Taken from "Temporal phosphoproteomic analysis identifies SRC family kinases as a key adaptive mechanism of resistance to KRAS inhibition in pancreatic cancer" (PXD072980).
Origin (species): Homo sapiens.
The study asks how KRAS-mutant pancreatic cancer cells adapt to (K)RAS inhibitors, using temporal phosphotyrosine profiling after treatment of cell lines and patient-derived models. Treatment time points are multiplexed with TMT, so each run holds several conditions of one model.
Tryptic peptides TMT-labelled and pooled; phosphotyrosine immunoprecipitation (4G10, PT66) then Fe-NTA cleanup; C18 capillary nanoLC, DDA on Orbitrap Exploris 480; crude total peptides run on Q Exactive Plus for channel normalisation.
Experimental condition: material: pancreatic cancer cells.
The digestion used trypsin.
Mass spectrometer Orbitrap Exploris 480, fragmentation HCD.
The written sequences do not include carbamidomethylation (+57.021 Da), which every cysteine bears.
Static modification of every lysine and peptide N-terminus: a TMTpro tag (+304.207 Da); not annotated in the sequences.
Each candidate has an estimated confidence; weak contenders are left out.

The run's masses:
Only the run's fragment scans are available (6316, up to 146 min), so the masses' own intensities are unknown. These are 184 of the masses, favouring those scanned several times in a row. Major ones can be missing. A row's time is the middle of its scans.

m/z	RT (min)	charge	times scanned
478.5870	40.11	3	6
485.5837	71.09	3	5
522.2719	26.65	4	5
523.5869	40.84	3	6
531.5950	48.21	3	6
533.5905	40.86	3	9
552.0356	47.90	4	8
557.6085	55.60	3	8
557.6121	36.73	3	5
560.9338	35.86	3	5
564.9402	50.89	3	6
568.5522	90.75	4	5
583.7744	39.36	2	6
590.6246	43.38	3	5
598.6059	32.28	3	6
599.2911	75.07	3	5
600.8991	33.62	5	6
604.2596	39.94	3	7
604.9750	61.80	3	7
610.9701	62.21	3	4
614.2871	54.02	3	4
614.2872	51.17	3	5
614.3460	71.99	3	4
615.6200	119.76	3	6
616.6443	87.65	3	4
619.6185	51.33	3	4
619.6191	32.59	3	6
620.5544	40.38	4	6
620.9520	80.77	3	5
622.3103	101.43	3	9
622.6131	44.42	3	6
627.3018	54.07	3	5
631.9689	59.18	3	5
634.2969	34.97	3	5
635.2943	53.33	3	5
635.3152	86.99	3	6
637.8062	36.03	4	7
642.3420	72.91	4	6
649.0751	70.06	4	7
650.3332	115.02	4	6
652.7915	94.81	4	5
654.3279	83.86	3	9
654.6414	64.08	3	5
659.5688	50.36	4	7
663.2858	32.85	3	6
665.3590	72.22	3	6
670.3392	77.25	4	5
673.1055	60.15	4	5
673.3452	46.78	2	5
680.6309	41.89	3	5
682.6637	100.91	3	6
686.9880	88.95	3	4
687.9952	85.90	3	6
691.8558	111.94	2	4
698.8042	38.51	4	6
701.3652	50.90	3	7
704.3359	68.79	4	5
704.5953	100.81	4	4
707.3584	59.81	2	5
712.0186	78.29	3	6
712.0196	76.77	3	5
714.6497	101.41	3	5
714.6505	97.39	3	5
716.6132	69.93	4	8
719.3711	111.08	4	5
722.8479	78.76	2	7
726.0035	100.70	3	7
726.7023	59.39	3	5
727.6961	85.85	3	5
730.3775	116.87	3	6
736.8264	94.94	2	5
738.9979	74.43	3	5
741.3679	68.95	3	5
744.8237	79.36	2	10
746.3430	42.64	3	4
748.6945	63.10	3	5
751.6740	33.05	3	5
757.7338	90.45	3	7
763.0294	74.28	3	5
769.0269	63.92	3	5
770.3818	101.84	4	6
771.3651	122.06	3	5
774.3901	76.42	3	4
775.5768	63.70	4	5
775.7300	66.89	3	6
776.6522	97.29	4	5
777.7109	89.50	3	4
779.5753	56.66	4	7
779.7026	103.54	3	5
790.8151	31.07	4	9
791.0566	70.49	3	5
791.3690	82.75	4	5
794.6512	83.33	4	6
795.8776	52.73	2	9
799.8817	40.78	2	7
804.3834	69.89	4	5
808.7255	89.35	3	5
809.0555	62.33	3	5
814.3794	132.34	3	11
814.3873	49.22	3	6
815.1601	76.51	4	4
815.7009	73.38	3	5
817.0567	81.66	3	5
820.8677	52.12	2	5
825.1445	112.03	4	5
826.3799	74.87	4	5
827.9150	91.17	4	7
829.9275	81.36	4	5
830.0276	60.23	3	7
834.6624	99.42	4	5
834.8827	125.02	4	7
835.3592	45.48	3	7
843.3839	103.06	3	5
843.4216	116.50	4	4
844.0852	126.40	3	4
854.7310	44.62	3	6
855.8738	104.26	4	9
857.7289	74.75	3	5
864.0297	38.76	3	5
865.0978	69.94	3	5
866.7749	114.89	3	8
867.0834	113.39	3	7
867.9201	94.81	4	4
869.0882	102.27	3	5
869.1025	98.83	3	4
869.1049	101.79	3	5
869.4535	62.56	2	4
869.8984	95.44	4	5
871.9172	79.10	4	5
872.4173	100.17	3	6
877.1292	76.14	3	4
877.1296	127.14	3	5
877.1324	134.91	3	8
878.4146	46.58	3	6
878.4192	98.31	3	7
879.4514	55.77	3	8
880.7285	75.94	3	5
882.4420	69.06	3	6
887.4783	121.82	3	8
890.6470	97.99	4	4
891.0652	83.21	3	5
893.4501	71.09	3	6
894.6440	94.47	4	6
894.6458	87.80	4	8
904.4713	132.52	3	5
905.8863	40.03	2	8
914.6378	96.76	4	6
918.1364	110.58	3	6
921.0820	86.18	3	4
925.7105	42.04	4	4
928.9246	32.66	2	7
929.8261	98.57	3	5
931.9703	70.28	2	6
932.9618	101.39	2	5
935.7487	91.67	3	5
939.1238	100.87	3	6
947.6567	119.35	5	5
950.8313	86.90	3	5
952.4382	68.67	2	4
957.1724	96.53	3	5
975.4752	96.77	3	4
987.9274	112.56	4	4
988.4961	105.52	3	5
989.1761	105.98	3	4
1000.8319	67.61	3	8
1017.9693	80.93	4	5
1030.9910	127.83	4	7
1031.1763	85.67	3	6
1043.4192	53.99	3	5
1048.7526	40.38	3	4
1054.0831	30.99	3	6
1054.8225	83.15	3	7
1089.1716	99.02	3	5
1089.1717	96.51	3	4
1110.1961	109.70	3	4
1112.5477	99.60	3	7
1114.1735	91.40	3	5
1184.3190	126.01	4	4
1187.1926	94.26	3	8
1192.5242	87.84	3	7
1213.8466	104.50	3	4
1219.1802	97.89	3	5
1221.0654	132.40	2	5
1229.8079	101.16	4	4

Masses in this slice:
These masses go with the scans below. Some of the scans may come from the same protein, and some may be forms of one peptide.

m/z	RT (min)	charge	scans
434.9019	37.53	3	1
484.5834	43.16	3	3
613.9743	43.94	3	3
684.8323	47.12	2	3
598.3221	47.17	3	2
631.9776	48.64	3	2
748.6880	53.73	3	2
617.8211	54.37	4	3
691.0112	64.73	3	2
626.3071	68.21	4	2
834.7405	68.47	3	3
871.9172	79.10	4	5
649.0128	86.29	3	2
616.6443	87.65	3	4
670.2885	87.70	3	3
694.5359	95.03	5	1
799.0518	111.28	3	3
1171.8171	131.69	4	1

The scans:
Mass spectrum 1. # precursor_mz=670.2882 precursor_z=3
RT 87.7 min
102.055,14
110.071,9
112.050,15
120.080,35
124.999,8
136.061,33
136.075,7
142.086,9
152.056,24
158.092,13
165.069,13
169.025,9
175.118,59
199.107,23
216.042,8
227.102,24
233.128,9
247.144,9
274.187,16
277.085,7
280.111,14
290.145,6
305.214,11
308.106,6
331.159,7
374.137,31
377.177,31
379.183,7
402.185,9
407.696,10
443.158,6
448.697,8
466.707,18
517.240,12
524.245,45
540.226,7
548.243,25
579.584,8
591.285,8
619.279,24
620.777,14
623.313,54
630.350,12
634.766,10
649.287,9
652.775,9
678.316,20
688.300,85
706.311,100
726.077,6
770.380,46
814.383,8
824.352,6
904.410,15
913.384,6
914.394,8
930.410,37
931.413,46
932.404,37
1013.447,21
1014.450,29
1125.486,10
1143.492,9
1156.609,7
Peaks accounted for: 102.06 is immonium E; 120.08 is immonium F; 136.08 is immonium Y; 158.09 is y1-NH3; 175.12 is y1; 199.11 is PE-CO internal; 216.04 is immonium Y(ph); 227.10 is PE internal; 247.14 is FV internal; 277.09 is EM(ox) internal; 280.11 is CF-CO internal; 290.15 is y2; 305.21 is intact tag; 308.11 is CF internal; 374.14 is PEM(ox) internal; 377.18 is y3; 524.25 is y4; 548.24 is b1; 591.29 is a2; 619.28 is b2; 623.31 is y5; 678.32 is a3; 688.30 is b3-H2O; 706.31 is b3; 770.38 is y6; 904.41 is a5; 913.38 is y7-NH3; 914.39 is b5-H2O; 930.41 is y7; 932.40 is b5; 1013.45 is y8-CH4SO
Proposed sequence: Y(ph)ASPEM(ox)CFVFSDR
P(correct): 99%
Alternatives: none close
Source protein: Adenylosuccinate lyase (ADSL, P30566)

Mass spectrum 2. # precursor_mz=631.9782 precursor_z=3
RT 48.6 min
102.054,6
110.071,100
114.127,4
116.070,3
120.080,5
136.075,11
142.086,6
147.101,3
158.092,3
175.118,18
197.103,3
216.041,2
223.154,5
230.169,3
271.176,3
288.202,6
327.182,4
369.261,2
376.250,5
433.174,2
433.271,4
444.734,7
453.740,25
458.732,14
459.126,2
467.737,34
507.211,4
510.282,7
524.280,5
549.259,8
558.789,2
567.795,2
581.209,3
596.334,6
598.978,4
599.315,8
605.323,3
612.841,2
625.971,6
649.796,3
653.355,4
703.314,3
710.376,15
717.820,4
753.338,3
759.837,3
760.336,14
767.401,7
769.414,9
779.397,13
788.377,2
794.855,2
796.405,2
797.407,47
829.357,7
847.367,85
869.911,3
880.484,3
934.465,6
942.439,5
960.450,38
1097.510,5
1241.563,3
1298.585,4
Peaks accounted for: 110.07 is immonium H; 136.08 is immonium Y; 158.09 is y1-NH3; 175.12 is y1; 216.04 is immonium Y(ph); 271.18 is y2-NH3; 288.20 is y2; 376.25 is b1; 433.27 is b2; 458.73 is b7-H2O++; 459.13 is SGY(ph)A internal; 467.74 is b7++; 524.28 is b8++; 549.26 is y9++; 558.79 is b9-H2O++; 567.80 is b9++; 596.33 is b3; 599.32 is p-H3PO4+++; 625.97 is p-H2O+++; 649.80 is y12++; 653.36 is b4; 703.31 is y5; 710.38 is b5; 717.82 is b11++; 753.34 is b12++; 759.84 is y14++; 760.34 is y6; 769.41 is a6; 779.40 is b6-H2O; 794.86 is b13-H2O++; 797.41 is b6; 829.36 is y7-H2O; 847.37 is y7; 934.47 is b7; 942.44 is y8-H2O; 960.45 is y8; 1097.51 is y9; 1241.56 is y11; 1298.59 is y12
Proposed sequence: AGYGGSHISGY(ph)ATLR
P(correct): 99%
Alternatives: none close
Source protein: Ras-associated and pleckstrin homology domains-containing protein 1 (RAPH1, Q70E73)

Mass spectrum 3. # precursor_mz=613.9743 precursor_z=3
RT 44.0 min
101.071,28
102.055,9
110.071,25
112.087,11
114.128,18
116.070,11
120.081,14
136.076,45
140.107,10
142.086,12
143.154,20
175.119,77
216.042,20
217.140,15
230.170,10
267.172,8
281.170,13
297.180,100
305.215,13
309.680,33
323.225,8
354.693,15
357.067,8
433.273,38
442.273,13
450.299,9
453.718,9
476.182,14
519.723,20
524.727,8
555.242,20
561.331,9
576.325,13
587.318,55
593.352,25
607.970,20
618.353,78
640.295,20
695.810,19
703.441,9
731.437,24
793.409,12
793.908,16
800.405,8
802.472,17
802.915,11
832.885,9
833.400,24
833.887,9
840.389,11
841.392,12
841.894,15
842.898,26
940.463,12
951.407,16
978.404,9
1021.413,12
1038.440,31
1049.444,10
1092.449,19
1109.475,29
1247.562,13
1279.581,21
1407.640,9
Peaks accounted for: 101.07 is immonium Q; 112.09 is immonium R-NH3; 136.08 is immonium Y; 175.12 is y1; 216.04 is immonium Y(ph); 297.18 is y4++; 305.22 is intact tag; 354.69 is y5++; 433.27 is b1; 519.72 is y7++; 555.24 is y8++; 561.33 is b2; 576.33 is y4-NH3; 593.35 is y4; 607.97 is p-H2O+++; 618.35 is b3; 640.30 is y10++; 695.81 is y11-NH3++; 703.44 is a4; 731.44 is b4; 802.47 is b5; 833.40 is b11++; 951.41 is y6; 1021.41 is y7-NH3; 1038.44 is y7; 1092.45 is y8-NH3; 1109.48 is y8; 1247.56 is b8; 1279.58 is y10; 1407.64 is y11
Proposed sequence: QQGLASY(ph)DYVRR
P(correct): 99%
Alternatives: none close
Source protein: Plectin (PLEC, Q15149)

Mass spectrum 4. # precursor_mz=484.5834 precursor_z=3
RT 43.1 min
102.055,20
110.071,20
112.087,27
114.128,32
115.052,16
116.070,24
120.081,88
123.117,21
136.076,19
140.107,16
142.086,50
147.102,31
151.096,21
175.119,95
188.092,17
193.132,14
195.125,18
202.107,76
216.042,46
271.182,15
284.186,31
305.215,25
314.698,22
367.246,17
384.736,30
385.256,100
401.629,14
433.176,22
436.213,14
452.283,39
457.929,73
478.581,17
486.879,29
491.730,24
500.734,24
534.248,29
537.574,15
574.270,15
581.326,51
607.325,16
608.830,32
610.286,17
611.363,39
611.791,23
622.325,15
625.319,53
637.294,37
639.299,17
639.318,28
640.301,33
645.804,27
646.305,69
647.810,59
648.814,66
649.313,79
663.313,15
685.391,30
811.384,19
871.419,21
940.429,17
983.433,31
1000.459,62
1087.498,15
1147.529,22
Peaks accounted for: 102.06 is immonium E; 112.09 is immonium R-NH3; 120.08 is immonium F; 136.08 is immonium Y; 175.12 is y1; 193.13 is y3++; 216.04 is immonium Y(ph); 271.18 is y4++; 305.22 is intact tag; 314.70 is y5++; 367.25 is y3-H2O; 385.26 is y3; 436.21 is y6++; 452.28 is b1; 478.58 is p-H2O+++; 491.73 is y7-H2O++; 500.73 is y7++; 534.25 is b5++; 581.33 is b2; 611.36 is y5-NH3; 639.32 is b7++; 871.42 is y6; 983.43 is y7-NH3; 1000.46 is y7
Proposed sequence: FEY(ph)SRPIR
P(correct): 99%
Alternatives: none close
Source protein: Dedicator of cytokinesis protein 1 (DOCK1, Q14185)

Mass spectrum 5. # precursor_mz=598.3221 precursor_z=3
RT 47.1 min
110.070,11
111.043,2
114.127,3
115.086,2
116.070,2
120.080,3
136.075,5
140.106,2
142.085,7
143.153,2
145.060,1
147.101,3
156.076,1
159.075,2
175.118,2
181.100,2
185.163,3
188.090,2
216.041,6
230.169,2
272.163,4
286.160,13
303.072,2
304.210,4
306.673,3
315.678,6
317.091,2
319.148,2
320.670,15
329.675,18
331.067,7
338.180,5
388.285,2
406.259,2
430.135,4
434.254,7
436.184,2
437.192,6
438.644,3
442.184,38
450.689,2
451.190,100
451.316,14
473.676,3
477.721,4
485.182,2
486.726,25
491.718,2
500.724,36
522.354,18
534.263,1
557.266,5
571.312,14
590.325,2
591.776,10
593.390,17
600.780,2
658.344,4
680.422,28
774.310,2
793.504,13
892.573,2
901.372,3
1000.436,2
Peaks accounted for: 110.07 is immonium H; 136.08 is immonium Y; 159.08 is SA internal; 216.04 is immonium Y(ph); 286.16 is b2++; 303.07 is SY(ph)-CO internal; 320.67 is b3-H2O++; 329.68 is b3++; 331.07 is SY(ph) internal; 406.26 is a1; 430.14 is SY(ph)V internal; 434.25 is b1; 442.18 is b4-H2O++; 451.19 is b4++; 451.32 is y1; 491.72 is b5-H2O++; 500.72 is b5++; 522.35 is y2; 557.27 is b6++; 571.31 is b2; 591.78 is b7-H2O++; 593.39 is y3; 600.78 is b7++; 658.34 is b3; 680.42 is y4; 793.50 is y5; 892.57 is y6; 901.37 is b4; 1000.44 is b5
Proposed sequence: EHSY(ph)VLSAAK
P(correct): 99%
Alternatives: none close
Source protein: Zinc finger protein 185 (ZNF185, O15231)

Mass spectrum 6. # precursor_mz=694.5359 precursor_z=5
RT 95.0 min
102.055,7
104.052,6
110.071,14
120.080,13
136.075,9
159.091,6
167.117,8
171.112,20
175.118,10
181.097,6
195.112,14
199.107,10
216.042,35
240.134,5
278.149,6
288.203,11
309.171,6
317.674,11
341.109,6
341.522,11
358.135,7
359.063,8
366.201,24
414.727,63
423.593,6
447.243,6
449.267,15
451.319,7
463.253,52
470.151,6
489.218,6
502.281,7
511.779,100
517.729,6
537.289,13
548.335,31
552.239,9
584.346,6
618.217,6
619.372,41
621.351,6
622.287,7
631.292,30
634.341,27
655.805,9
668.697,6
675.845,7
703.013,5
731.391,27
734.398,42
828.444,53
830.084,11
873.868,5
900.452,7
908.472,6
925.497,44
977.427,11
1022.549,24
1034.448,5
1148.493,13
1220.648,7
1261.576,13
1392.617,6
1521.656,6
Peaks accounted for: 102.06 is immonium E; 104.05 is immonium M; 110.07 is immonium H; 136.08 is immonium Y; 167.12 is PP-CO internal; 171.11 is VA internal; 175.12 is y1; 181.10 is PT-H2O internal; 195.11 is PP internal; 199.11 is PT internal; 216.04 is immonium Y(ph); 309.17 is y8+++; 317.67 is y5++; 341.52 is y9+++; 358.14 is NQD internal; 359.06 is DY(ph) internal; 366.20 is y6++; 414.73 is y7++; 449.27 is b2; 463.25 is y8++; 511.78 is y9++; 537.29 is y4; 548.34 is b3; 619.37 is b4; 622.29 is y28^5; 634.34 is y5; 731.39 is y6; 734.40 is b5; 828.44 is y7; 908.47 is y8-NH3; 925.50 is y8; 977.43 is b6; 1022.55 is y9; 1034.45 is b7; 1148.49 is b8; 1220.65 is y11; 1261.58 is b9; 1392.62 is b10; 1521.66 is b11
Proposed sequence: GSVADY(ph)GNLMENQDLLGSPTPPPPPPHQR
P(correct): 99%
Alternatives: none close
Source protein: Dedicator of cytokinesis protein 1 (DOCK1, Q14185)

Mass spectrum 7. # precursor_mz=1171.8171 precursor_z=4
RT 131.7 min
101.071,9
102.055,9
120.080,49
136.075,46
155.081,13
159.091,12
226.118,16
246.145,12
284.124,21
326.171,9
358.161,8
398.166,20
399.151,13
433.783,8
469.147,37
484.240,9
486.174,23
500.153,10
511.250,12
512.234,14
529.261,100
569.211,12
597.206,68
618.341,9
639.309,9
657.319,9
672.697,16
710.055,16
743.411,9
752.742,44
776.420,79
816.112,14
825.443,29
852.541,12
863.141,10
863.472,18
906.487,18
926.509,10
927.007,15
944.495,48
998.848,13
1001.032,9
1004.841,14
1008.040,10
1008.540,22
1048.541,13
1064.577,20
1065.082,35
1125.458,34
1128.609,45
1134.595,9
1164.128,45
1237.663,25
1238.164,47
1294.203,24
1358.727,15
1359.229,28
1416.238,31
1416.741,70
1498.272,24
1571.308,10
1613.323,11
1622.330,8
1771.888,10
Peaks accounted for: 101.07 is immonium Q; 102.06 is immonium E; 120.08 is immonium F; 136.08 is immonium Y; 155.08 is PG internal; 226.12 is PQ internal; 246.15 is y2; 284.12 is PGE internal; 358.16 is y3-NH3; 398.17 is PGEN internal; 433.78 is b2++; 469.15 is PQY(ph) internal; 500.15 is QY(ph)Q internal; 511.25 is y5-H2O; 512.23 is y5-NH3; 529.26 is y5; 597.21 is PQY(ph)Q internal; 639.31 is y6-H2O; 657.32 is y6; 710.06 is b12+++; 752.74 is b13+++; 776.42 is b14+++; 825.44 is b15+++; 863.14 is b16+++; 863.47 is b16+++ isotope; 926.51 is b10++; 927.01 is b10++ isotope; 944.50 is b18+++; 998.85 is b19+++; 1008.04 is b11++; 1008.54 is b11++ isotope; 1064.58 is b12++; 1065.08 is b12++ isotope; 1125.46 is y9; 1128.61 is b13++; 1164.13 is b14++; 1237.66 is b15++; 1238.16 is b15++ isotope; 1294.20 is b16++; 1358.73 is b17++; 1359.23 is b17++ isotope; 1416.24 is b18++; 1416.74 is b18++ isotope; 1571.31 is b20++; 1613.32 is b21-NH3++; 1771.89 is b24-NH3++
Proposed sequence: KEPEERPTFEYLQAFLEDYFTSTEPQY(ph)QPGENL
P(correct): 98%
Alternatives: none close
Source protein: Proto-oncogene tyrosine-protein kinase Src (SRC, P12931)

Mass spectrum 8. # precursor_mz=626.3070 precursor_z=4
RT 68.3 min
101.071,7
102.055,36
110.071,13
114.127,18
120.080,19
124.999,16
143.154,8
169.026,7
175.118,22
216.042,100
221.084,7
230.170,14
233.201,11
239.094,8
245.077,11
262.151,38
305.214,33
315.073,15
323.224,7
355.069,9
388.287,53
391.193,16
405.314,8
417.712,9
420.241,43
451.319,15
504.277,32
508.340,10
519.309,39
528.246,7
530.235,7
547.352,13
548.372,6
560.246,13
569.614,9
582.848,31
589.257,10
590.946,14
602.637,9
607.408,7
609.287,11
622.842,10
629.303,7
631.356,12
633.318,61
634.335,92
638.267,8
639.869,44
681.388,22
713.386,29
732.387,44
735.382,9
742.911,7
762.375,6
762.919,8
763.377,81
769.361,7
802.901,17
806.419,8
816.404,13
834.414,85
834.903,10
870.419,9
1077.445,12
Peaks accounted for: 102.06 is immonium E; 175.12 is y1; 216.04 is immonium Y(ph); 245.08 is DE internal; 262.15 is y2; 305.21 is intact tag; 315.07 is AY(ph) internal; 391.19 is y3; 420.24 is b1; 504.28 is y4; 519.31 is b2; 547.35 is NK internal; 582.85 is y7++; 631.36 is y8-NH3++; 633.32 is y5; 634.34 is b3; 639.87 is y8++; 681.39 is y9-CH4SO++; 713.39 is y9++; 732.39 is y6; 735.38 is a4; 763.38 is b4; 802.90 is y10-CH4SO++; 806.42 is a5; 816.40 is b5-H2O; 834.41 is b5; 834.90 is y10++; 870.42 is y11++; 1077.45 is b6
Proposed sequence: DVDEAY(ph)M(ox)NKVELESR
P(correct): 99%
Alternatives: none close
Source protein: Keratin, type II cytoskeletal 8 (KRT8, P05787) (or a close relative)

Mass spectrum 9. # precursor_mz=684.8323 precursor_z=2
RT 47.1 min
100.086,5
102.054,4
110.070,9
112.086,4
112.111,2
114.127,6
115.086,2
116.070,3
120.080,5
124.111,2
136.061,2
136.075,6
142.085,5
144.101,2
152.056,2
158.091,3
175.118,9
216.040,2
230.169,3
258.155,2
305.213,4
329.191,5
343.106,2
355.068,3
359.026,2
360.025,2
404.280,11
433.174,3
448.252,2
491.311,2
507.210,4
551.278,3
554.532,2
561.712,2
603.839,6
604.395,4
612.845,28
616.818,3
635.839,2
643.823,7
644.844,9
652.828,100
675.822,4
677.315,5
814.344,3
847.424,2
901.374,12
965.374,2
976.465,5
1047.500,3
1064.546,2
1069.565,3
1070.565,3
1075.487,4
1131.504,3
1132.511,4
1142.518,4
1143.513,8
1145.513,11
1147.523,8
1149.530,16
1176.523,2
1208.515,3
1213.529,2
Peaks accounted for: 102.05 is immonium E; 112.09 is immonium R-NH3; 136.08 is immonium Y; 158.09 is y1-NH3; 175.12 is y1; 216.04 is immonium Y(ph); 258.16 is y2-CH4SO; 305.21 is intact tag; 329.19 is y3-CH4SO; 404.28 is b1; 491.31 is b2; 604.40 is b3; 635.84 is p-H3PO4++; 652.83 is p-CH4SO++; 675.82 is p-H2O++; 814.34 is y6-CH4SO; 847.42 is b4; 901.37 is y7-CH4SO; 965.37 is y7; 976.47 is b5; 1047.50 is b6; 1176.52 is b7-H2O
Proposed sequence: VSIY(ph)EAM(ox)R
P(correct): 90%
Alternatives: none close
Source protein: Plectin (PLEC, Q15149)

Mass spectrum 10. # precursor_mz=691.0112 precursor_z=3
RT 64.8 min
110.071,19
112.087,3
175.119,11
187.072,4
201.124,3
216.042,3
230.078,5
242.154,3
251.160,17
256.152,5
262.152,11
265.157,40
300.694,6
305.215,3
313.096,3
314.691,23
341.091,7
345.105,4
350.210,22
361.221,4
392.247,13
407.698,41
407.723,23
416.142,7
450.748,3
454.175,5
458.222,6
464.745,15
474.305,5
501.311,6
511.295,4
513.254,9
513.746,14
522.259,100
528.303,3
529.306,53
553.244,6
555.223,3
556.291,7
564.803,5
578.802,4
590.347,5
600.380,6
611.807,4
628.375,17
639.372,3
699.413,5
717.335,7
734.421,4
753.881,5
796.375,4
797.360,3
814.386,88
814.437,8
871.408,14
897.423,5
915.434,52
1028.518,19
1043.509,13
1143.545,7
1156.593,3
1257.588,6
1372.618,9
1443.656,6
Peaks accounted for: 110.07 is immonium H; 112.09 is immonium R-NH3; 175.12 is y1; 305.22 is intact tag; 392.25 is b1; 458.22 is y8++; 753.88 is b11++; 897.42 is y8-H2O; 915.43 is y8; 1028.52 is y9; 1043.51 is b7; 1156.59 is b8
Proposed sequence: SSS(ph)GLQVLNVHFGGER
P(correct): 55%
Alternatives: SS(ph)SGLQVLNVHFGGER (30%); anything else (15%)
Same sequence; the site is what is uncertain.
Source protein: Diamine oxidase [copper-containing] (AOC1, P19801)

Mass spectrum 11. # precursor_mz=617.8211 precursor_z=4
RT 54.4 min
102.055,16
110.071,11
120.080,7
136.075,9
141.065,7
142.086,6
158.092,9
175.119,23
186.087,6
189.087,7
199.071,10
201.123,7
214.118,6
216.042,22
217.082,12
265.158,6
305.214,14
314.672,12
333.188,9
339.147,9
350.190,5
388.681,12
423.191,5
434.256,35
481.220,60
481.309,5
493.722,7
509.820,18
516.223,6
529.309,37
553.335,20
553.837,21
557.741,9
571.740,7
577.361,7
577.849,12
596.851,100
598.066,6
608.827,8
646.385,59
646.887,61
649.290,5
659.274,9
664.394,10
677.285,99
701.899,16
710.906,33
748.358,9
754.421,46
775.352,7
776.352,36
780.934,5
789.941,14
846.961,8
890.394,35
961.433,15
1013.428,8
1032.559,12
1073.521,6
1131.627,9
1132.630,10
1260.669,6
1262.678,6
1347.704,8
Peaks accounted for: 102.06 is immonium E; 136.08 is immonium Y; 158.09 is y1-NH3; 175.12 is y1; 186.09 is NA internal; 189.09 is SE-CO internal; 199.07 is SE-H2O internal; 214.12 is VN internal; 216.04 is immonium Y(ph); 217.08 is SE internal; 265.16 is y5++; 305.21 is intact tag; 333.19 is y3; 434.26 is b1; 481.31 is y6++; 509.82 is y7++; 529.31 is y5; 553.34 is y8++; 553.84 is y8++ isotope; 577.36 is SGK internal; 596.85 is y9++; 646.39 is y10++; 646.89 is y10++ isotope; 649.29 is a2; 659.27 is b2-H2O; 664.39 is SSGK internal; 677.29 is b2; 701.90 is y11-H2O++; 710.91 is y11++; 748.36 is a3; 754.42 is y12++; 776.35 is b3; 780.93 is y13-H2O++; 789.94 is y13++; 846.96 is y14++; 890.39 is b4; 961.43 is b5
Proposed sequence: EY(ph)VNASEVSSGKPVSAR
P(correct): 99%
Alternatives: none close
Source protein: Zinc finger protein 185 (ZNF185, O15231)

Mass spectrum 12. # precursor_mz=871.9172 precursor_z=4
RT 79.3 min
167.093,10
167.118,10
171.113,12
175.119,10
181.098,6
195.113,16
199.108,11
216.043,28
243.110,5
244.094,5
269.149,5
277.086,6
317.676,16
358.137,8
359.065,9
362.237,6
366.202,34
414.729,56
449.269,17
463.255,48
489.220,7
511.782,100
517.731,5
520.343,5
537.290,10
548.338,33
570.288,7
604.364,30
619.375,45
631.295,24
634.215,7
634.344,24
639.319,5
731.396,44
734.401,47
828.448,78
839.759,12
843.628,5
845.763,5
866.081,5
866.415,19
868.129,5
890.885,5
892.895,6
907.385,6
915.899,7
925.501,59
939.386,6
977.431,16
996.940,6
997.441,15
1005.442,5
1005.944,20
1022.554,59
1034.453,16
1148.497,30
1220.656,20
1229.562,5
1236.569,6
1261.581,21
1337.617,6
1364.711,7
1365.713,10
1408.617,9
Relative to scan 6, the neutral mass is about 16.00 Da heavier. Recurring here: scan 6's y6++, y7, y7++, y8, y8++, y9, y9++ and y11. Moved by the same mass: scan 6's b10 to 1408.62.
Peaks accounted for: 167.12 is PP-CO internal; 171.11 is VA internal; 175.12 is y1; 181.10 is PT-H2O internal; 195.11 is PP internal; 199.11 is PT internal; 216.04 is immonium Y(ph); 243.11 is NQ internal; 244.09 is EN internal; 269.15 is y4++; 277.09 is M(ox)E internal; 317.68 is y5++; 358.14 is NQD internal; 359.07 is DY(ph) internal; 362.24 is b1; 366.20 is y6++; 414.73 is y7++; 449.27 is b2; 463.26 is y8++; 511.78 is y9++; 520.34 is a3; 537.29 is y4; 548.34 is b3; 619.38 is b4; 634.34 is y5; 731.40 is y6; 734.40 is b5; 828.45 is y7; 925.50 is y8; 977.43 is b6; 1022.55 is y9; 1034.45 is b7; 1148.50 is b8; 1220.66 is y11; 1261.58 is b9; 1364.71 is y13; 1365.71 is y13 isotope; 1408.62 is b10
Proposed sequence: GSVADY(ph)GNLM(ox)ENQDLLGSPTPPPPPPHQR
P(correct): 99%
Alternatives: none close
Source protein: Dedicator of cytokinesis protein 1 (DOCK1, Q14185)

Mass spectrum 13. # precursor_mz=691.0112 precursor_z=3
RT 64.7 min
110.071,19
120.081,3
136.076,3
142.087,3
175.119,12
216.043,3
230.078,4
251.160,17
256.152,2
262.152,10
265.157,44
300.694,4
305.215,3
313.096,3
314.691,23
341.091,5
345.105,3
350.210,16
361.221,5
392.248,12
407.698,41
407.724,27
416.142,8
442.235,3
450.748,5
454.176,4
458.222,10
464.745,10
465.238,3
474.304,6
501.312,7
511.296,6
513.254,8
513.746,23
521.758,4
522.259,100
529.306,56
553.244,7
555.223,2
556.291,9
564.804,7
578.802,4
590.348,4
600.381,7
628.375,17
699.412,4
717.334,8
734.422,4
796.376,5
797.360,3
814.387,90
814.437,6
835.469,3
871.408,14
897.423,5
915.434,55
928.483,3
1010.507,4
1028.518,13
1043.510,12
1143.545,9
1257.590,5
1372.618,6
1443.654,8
Peaks accounted for: 110.07 is immonium H; 120.08 is immonium F; 175.12 is y1; 305.22 is intact tag; 392.25 is b1; 458.22 is y8++; 835.47 is b14-H3PO4++; 897.42 is y8-H2O; 915.43 is y8; 1010.51 is y9-H2O; 1028.52 is y9; 1043.51 is b7
Proposed sequence: SSS(ph)GLQVLNVHFGGER
P(correct): 55%
Alternatives: SS(ph)SGLQVLNVHFGGER (30%)
Same sequence; the site is what is uncertain.
Source protein: Diamine oxidase [copper-containing] (AOC1, P19801)

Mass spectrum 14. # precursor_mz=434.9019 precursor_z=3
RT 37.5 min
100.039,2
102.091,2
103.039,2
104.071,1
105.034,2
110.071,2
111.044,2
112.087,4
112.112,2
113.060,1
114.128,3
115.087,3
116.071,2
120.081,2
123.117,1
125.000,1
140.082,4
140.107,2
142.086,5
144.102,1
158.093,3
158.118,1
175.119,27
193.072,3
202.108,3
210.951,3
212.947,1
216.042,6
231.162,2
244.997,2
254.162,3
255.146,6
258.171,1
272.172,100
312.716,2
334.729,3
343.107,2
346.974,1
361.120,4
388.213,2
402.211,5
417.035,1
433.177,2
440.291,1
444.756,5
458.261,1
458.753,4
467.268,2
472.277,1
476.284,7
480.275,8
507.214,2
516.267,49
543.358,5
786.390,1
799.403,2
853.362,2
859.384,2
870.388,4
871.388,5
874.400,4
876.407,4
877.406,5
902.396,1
Peaks accounted for: 112.09 is immonium R-NH3; 158.09 is y1-NH3; 175.12 is y1; 216.04 is immonium Y(ph); 231.16 is b1++; 254.16 is y2-H2O; 255.15 is y2-NH3; 272.17 is y2; 343.11 is VY(ph) internal; 402.21 is b3++; 458.75 is b4++; 516.27 is b5++; 543.36 is b2-NH3; 786.39 is b3-NH3
Proposed sequence: RVY(ph)IDPR
P(correct): 99%
Alternatives: none close
Source protein: Isoform 3 of Nectin-3 (NECTIN3, Q9NQS3-3)

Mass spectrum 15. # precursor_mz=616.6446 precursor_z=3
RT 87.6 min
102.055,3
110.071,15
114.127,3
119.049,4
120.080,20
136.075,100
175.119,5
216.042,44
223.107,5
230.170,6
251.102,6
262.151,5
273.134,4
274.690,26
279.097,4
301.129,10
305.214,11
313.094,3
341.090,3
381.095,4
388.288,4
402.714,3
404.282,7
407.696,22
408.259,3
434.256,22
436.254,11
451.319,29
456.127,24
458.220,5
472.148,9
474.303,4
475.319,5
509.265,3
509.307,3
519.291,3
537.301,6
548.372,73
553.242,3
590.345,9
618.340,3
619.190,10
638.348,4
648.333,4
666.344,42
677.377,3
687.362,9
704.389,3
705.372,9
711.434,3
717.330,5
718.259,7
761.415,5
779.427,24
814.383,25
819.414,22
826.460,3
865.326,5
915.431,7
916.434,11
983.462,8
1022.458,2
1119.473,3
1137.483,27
Peaks accounted for: 102.06 is immonium E; 136.08 is immonium Y; 216.04 is immonium Y(ph); 251.10 is DY-CO internal; 274.69 is y2++; 279.10 is DY internal; 305.21 is intact tag; 408.26 is a1; 436.25 is b1; 451.32 is y1; 472.15 is LY(ph)D internal; 509.31 is a2; 519.29 is b2-H2O; 537.30 is b2; 548.37 is y2; 638.35 is a3; 648.33 is b3-H2O; 666.34 is b3; 711.43 is y3; 761.42 is b4-H2O; 779.43 is b4; 826.46 is y4; 1022.46 is b5; 1119.47 is b6-H2O; 1137.48 is b6
Proposed sequence: MTELY(ph)DYPK
P(correct): 99%
Alternatives: none close
Source protein: Prolyl endopeptidase (PREP, P48147)

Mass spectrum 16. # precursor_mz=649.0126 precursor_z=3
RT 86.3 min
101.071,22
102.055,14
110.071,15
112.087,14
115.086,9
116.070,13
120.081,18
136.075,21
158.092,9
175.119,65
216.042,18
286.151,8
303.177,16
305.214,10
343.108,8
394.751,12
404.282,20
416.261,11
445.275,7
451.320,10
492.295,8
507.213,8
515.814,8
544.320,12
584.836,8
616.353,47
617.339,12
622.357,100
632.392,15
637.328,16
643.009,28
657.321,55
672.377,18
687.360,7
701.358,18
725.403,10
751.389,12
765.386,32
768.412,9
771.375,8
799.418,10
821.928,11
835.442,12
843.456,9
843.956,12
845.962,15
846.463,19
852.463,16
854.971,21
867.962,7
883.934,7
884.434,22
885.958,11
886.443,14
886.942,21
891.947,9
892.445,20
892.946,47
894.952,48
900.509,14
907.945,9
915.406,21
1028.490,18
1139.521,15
Peaks accounted for: 101.07 is immonium Q; 102.06 is immonium E; 112.09 is immonium R-NH3; 136.08 is immonium Y; 158.09 is y1-NH3; 175.12 is y1; 216.04 is immonium Y(ph); 286.15 is y2-NH3; 303.18 is y2; 305.21 is intact tag; 394.75 is b4++; 404.28 is b1; 416.26 is y3; 515.81 is b6++; 544.32 is y4; 616.35 is p-H3PO4+++; 632.39 is b3; 637.33 is b7++; 643.01 is p-H2O+++; 657.32 is y9++; 672.38 is y5; 701.36 is b8++; 765.39 is b9++; 771.38 is y11++; 821.93 is b10++; 885.96 is b11++; 900.51 is b5-NH3; 915.41 is y6; 1028.49 is y7; 1139.52 is y8-H2O
Proposed sequence: VIDRELY(ph)QQLQR
P(correct): 99%
Alternatives: none close
Source protein: Plectin (PLEC, Q15149)

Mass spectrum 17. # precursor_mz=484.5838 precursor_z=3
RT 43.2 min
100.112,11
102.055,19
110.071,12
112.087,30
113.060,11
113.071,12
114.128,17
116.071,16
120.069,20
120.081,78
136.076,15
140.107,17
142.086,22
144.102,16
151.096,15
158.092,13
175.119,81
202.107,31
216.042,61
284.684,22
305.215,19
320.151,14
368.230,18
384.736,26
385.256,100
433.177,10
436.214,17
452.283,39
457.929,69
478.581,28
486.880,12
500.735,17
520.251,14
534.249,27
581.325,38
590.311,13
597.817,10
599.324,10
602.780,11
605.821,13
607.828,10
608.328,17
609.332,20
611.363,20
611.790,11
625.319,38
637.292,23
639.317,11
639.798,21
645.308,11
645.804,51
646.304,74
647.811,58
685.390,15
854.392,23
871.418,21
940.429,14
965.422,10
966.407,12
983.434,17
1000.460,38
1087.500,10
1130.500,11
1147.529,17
Same precursor as scan 4 and at about the same time. Shared peaks include scan 4's b5++, b7++, y1, y3, y6, y6++, y7 and y7++.
Peaks accounted for: 102.06 is immonium E; 112.09 is immonium R-NH3; 120.08 is immonium F; 136.08 is immonium Y; 158.09 is y1-NH3; 175.12 is y1; 216.04 is immonium Y(ph); 305.22 is intact tag; 368.23 is y3-NH3; 385.26 is y3; 436.21 is y6++; 452.28 is b1; 478.58 is p-H2O+++; 500.74 is y7++; 534.25 is b5++; 581.33 is b2; 611.36 is y5-NH3; 639.32 is b7++; 854.39 is y6-NH3; 871.42 is y6; 983.43 is y7-NH3; 1000.46 is y7
Proposed sequence: FEY(ph)SRPIR
P(correct): 99%
Alternatives: none close
Source protein: Dedicator of cytokinesis protein 1 (DOCK1, Q14185)

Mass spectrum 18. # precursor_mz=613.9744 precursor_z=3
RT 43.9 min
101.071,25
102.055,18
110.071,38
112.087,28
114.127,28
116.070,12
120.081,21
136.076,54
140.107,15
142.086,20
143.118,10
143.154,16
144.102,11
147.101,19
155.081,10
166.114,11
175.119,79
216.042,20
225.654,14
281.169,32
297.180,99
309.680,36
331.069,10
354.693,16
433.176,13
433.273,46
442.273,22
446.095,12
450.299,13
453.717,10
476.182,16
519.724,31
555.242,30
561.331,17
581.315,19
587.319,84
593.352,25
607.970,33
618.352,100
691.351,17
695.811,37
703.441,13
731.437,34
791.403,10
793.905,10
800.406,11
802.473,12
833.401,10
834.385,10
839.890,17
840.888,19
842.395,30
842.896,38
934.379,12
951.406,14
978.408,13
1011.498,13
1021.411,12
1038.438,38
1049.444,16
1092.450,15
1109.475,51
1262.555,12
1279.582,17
The same precursor as scan 3 and at about the same time. Shared peaks include that scan's y4++, y5++, y6, y7, y7++, y8, y8++ and y10.
Peaks accounted for: 101.07 is immonium Q; 112.09 is immonium R-NH3; 136.08 is immonium Y; 166.11 is y2++; 175.12 is y1; 216.04 is immonium Y(ph); 297.18 is y4++; 331.07 is SY(ph) internal; 354.69 is y5++; 433.27 is b1; 446.10 is SY(ph)D internal; 519.72 is y7++; 555.24 is y8++; 561.33 is b2; 581.32 is p-H3PO4+++; 593.35 is y4; 607.97 is p-H2O+++; 618.35 is b3; 691.35 is y5-NH3; 695.81 is y11-NH3++; 703.44 is a4; 731.44 is b4; 802.47 is b5; 833.40 is b11++; 934.38 is y6-NH3; 951.41 is y6; 1021.41 is y7-NH3; 1038.44 is y7; 1092.45 is y8-NH3; 1109.48 is y8; 1262.56 is y10-NH3; 1279.58 is y10
Proposed sequence: QQGLASY(ph)DYVRR
P(correct): 99%
Alternatives: none close
Source protein: Plectin (PLEC, Q15149)

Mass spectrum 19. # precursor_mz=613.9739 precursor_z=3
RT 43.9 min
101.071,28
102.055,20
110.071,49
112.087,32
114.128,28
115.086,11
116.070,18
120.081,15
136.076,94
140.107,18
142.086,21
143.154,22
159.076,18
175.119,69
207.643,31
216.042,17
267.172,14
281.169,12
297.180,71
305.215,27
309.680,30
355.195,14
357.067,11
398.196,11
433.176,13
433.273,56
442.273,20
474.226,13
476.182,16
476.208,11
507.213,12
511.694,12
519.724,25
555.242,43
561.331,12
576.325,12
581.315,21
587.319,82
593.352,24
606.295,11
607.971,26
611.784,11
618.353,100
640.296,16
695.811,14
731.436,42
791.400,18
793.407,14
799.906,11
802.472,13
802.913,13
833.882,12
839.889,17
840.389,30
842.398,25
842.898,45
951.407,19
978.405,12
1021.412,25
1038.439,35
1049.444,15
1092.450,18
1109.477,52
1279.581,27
The same precursor as scan 3 and at about the same time. Shared peaks include that scan's y4++, y6, y7, y7++, y8, y8++, y10 and y10++.
Peaks accounted for: 101.07 is immonium Q; 112.09 is immonium R-NH3; 136.08 is immonium Y; 159.08 is AS internal; 175.12 is y1; 216.04 is immonium Y(ph); 297.18 is y4++; 305.22 is intact tag; 433.27 is b1; 476.21 is y6++; 519.72 is y7++; 555.24 is y8++; 561.33 is b2; 576.33 is y4-NH3; 581.32 is p-H3PO4+++; 593.35 is y4; 607.97 is p-H2O+++; 611.78 is y9++; 618.35 is b3; 640.30 is y10++; 695.81 is y11-NH3++; 731.44 is b4; 802.47 is b5; 951.41 is y6; 1021.41 is y7-NH3; 1038.44 is y7; 1092.45 is y8-NH3; 1109.48 is y8; 1279.58 is y10
Proposed sequence: QQGLASY(ph)DYVRR
P(correct): 99%
Alternatives: none close
Source protein: Plectin (PLEC, Q15149)

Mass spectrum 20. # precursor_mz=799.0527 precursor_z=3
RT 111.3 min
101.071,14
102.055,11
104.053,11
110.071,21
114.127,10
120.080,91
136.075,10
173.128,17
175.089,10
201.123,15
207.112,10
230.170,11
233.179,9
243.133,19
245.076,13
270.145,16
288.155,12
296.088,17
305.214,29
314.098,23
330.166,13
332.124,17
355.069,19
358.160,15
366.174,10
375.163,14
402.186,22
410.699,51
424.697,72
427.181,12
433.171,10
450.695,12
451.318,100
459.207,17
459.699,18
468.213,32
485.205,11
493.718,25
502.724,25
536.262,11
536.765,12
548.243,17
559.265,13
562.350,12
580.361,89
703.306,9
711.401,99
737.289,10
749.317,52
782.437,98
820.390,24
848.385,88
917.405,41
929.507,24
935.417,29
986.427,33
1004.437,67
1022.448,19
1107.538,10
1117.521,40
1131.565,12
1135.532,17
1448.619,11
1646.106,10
Peaks accounted for: 102.06 is immonium E; 104.05 is immonium M; 120.08 is immonium F; 136.08 is immonium Y; 173.13 is SI-CO internal; 201.12 is SI internal; 243.13 is IE internal; 245.08 is ED internal; 270.15 is SSI-H2O internal; 288.16 is SSI internal; 305.21 is intact tag; 330.17 is SIE internal; 358.16 is IED internal; 451.32 is y1; 548.24 is b1; 562.35 is y2-H2O; 580.36 is y2; 711.40 is y3; 749.32 is b3; 782.44 is y4; 820.39 is a4; 848.39 is b4; 917.41 is b5-H2O; 929.51 is y5; 935.42 is b5; 1004.44 is b6-H2O; 1022.45 is b6; 1107.54 is a7; 1117.52 is b7-H2O; 1131.57 is y7; 1135.53 is b7; 1448.62 is b10-H2O
Proposed sequence: Y(ph)SNVSSIEDSFAMEK
P(correct): 99%
Alternatives: none close
Source protein: Zinc finger protein 185 (ZNF185, O15231)

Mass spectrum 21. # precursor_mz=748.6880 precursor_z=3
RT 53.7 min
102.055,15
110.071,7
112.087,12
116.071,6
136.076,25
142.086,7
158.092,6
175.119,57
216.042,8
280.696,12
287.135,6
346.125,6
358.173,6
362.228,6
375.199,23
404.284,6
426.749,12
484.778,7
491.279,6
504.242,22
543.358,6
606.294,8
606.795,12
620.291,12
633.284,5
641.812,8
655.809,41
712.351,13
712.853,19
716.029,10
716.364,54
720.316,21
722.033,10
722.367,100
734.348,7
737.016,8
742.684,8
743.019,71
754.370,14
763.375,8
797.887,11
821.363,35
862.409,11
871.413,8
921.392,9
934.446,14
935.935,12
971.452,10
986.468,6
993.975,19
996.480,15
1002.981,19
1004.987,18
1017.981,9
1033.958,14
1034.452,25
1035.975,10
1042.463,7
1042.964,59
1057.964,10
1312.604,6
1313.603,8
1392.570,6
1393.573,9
Peaks accounted for: 102.06 is immonium E; 112.09 is immonium R-NH3; 136.08 is immonium Y; 158.09 is y1-NH3; 175.12 is y1; 216.04 is immonium Y(ph); 280.70 is b2++; 287.14 is y2-NH3; 346.13 is SEE internal; 358.17 is y3-NH3; 362.23 is b3++; 375.20 is y3; 404.28 is b1; 426.75 is b4++; 504.24 is y4; 543.36 is b2-NH3; 620.29 is b7++; 633.28 is y5; 655.81 is b8++; 712.35 is b9++; 712.85 is b9++ isotope; 716.03 is p-H3PO4+++; 720.32 is y6; 742.68 is p-H2O+++; 743.02 is p-NH3+++; 821.36 is y7; 934.45 is y8; 1392.57 is y12; 1393.57 is y12 isotope
Proposed sequence: VRYEGSY(ph)ALTSEEAER
P(correct): 98%
Alternatives: none close
Source protein: Caveolae-associated protein 2 (CAVIN2, O95810)

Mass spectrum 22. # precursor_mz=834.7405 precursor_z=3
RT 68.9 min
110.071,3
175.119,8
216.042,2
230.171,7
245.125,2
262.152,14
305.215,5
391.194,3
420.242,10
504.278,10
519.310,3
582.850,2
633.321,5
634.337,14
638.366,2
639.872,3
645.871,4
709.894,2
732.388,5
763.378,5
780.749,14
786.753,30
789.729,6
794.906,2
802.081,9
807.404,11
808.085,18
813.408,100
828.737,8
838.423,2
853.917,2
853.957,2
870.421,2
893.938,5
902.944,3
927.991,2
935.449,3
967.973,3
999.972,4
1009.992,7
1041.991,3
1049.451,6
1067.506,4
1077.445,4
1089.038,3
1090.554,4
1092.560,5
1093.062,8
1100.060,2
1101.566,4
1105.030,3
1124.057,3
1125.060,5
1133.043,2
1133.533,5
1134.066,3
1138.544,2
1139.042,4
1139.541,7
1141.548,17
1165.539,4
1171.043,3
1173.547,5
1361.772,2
The same neutral mass as scan 8, at another charge. The peaks in common include scan 8's y2, y3, y4, y5, y6, y7++, y8++ and y11++.
Peaks accounted for: 175.12 is y1; 216.04 is immonium Y(ph); 245.13 is y2-NH3; 262.15 is y2; 305.22 is intact tag; 391.19 is y3; 420.24 is b1; 504.28 is y4; 519.31 is b2; 582.85 is y7++; 633.32 is y5; 634.34 is b3; 639.87 is y8++; 732.39 is y6; 763.38 is b4; 802.08 is p-H3PO4+++; 813.41 is p-CH4SO+++; 828.74 is p-H2O+++; 838.42 is y11-CH4SO++; 870.42 is y11++; 935.45 is b10++; 999.97 is b11++; 1009.99 is y14-CH4SO++; 1041.99 is y14++; 1049.45 is a6; 1077.45 is b6; 1361.77 is y9-CH4SO
Proposed sequence: DVDEAY(ph)M(ox)NKVELESR
P(correct): 99%
Alternatives: none close
Source protein: Keratin, type II cytoskeletal 8 (KRT8, P05787) (or a close relative)

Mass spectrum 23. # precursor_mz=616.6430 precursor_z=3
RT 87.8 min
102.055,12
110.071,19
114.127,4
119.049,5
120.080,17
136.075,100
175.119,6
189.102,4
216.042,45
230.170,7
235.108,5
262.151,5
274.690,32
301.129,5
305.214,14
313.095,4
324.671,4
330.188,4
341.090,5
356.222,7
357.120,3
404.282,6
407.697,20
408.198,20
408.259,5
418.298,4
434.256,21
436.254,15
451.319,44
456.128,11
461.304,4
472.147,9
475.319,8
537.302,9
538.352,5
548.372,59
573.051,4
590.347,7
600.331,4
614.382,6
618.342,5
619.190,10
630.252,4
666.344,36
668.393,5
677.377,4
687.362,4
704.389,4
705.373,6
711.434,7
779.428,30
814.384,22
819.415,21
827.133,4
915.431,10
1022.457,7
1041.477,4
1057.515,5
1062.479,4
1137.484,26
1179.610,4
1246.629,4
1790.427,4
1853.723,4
Same precursor as scan 15 and at about the same time. Shared peaks include scan 15's b3, b4, b5, b6, y1, y2, y2++ and y3.
Peaks accounted for: 102.06 is immonium E; 136.08 is immonium Y; 216.04 is immonium Y(ph); 274.69 is y2++; 305.21 is intact tag; 356.22 is y3++; 357.12 is LY(ph) internal; 408.26 is a1; 436.25 is b1; 451.32 is y1; 472.15 is LY(ph)D internal; 537.30 is b2; 548.37 is y2; 666.34 is b3; 711.43 is y3; 779.43 is b4; 1022.46 is b5; 1137.48 is b6
Proposed sequence: MTELY(ph)DYPK
P(correct): 99%
Alternatives: none close
Source protein: Prolyl endopeptidase (PREP, P48147)

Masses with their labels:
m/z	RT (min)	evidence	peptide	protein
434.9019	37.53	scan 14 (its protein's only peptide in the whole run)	RVY(ph)IDPR	NECTIN3 (rests on one peptide)
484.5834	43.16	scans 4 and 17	FEY(ph)SRPIR	DOCK1
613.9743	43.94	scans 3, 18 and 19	QQGLASY(ph)DYVRR	PLEC
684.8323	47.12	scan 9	VSIY(ph)EAM(ox)R	PLEC
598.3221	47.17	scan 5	EHSY(ph)VLSAAK	ZNF185
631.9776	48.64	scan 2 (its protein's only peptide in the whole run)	AGYGGSHISGY(ph)ATLR	RAPH1 (rests on one peptide)
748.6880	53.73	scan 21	VRYEGSY(ph)ALTSEEAER	CAVIN2
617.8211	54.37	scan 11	EY(ph)VNASEVSSGKPVSAR	ZNF185
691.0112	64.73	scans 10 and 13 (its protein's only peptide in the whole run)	SSS(ph)GLQVLNVHFGGER (site uncertain)	AOC1 (rests on one peptide)
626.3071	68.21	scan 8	DVDEAY(ph)M(ox)NKVELESR	KRT8 (or a close relative)
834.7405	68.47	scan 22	DVDEAY(ph)M(ox)NKVELESR	KRT8 (or a close relative)
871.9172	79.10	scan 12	GSVADY(ph)GNLM(ox)ENQDLLGSPTPPPPPPHQR	DOCK1
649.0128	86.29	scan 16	VIDRELY(ph)QQLQR	PLEC
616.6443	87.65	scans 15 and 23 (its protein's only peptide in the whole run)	MTELY(ph)DYPK	PREP (rests on one peptide)
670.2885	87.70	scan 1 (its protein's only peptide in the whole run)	Y(ph)ASPEM(ox)CFVFSDR	ADSL (rests on one peptide)
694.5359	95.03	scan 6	GSVADY(ph)GNLMENQDLLGSPTPPPPPPHQR	DOCK1
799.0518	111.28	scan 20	Y(ph)SNVSSIEDSFAMEK	ZNF185
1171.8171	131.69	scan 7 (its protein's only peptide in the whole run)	KEPEERPTFEYLQAFLEDYFTSTEPQY(ph)QPGENL	SRC (rests on one peptide)

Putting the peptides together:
- Scans 3, 9, 16, 18 and 19: 3 peptides of Plectin (PLEC, Q15149). These scans cover residues 3128-3139, 3506-3513 and 3771-3782 of its 4684 residues.
- Scans 4, 6, 12 and 17: 2 peptides of Dedicator of cytokinesis protein 1 (DOCK1, Q14185). These scans cover residues 1437-1444 and 1806-1834 of its 1865 residues.
- Scans 5, 11 and 20: 3 peptides of Zinc finger protein 185 (ZNF185, O15231). These scans cover residues 192-201 and 580-611 of its 689 residues.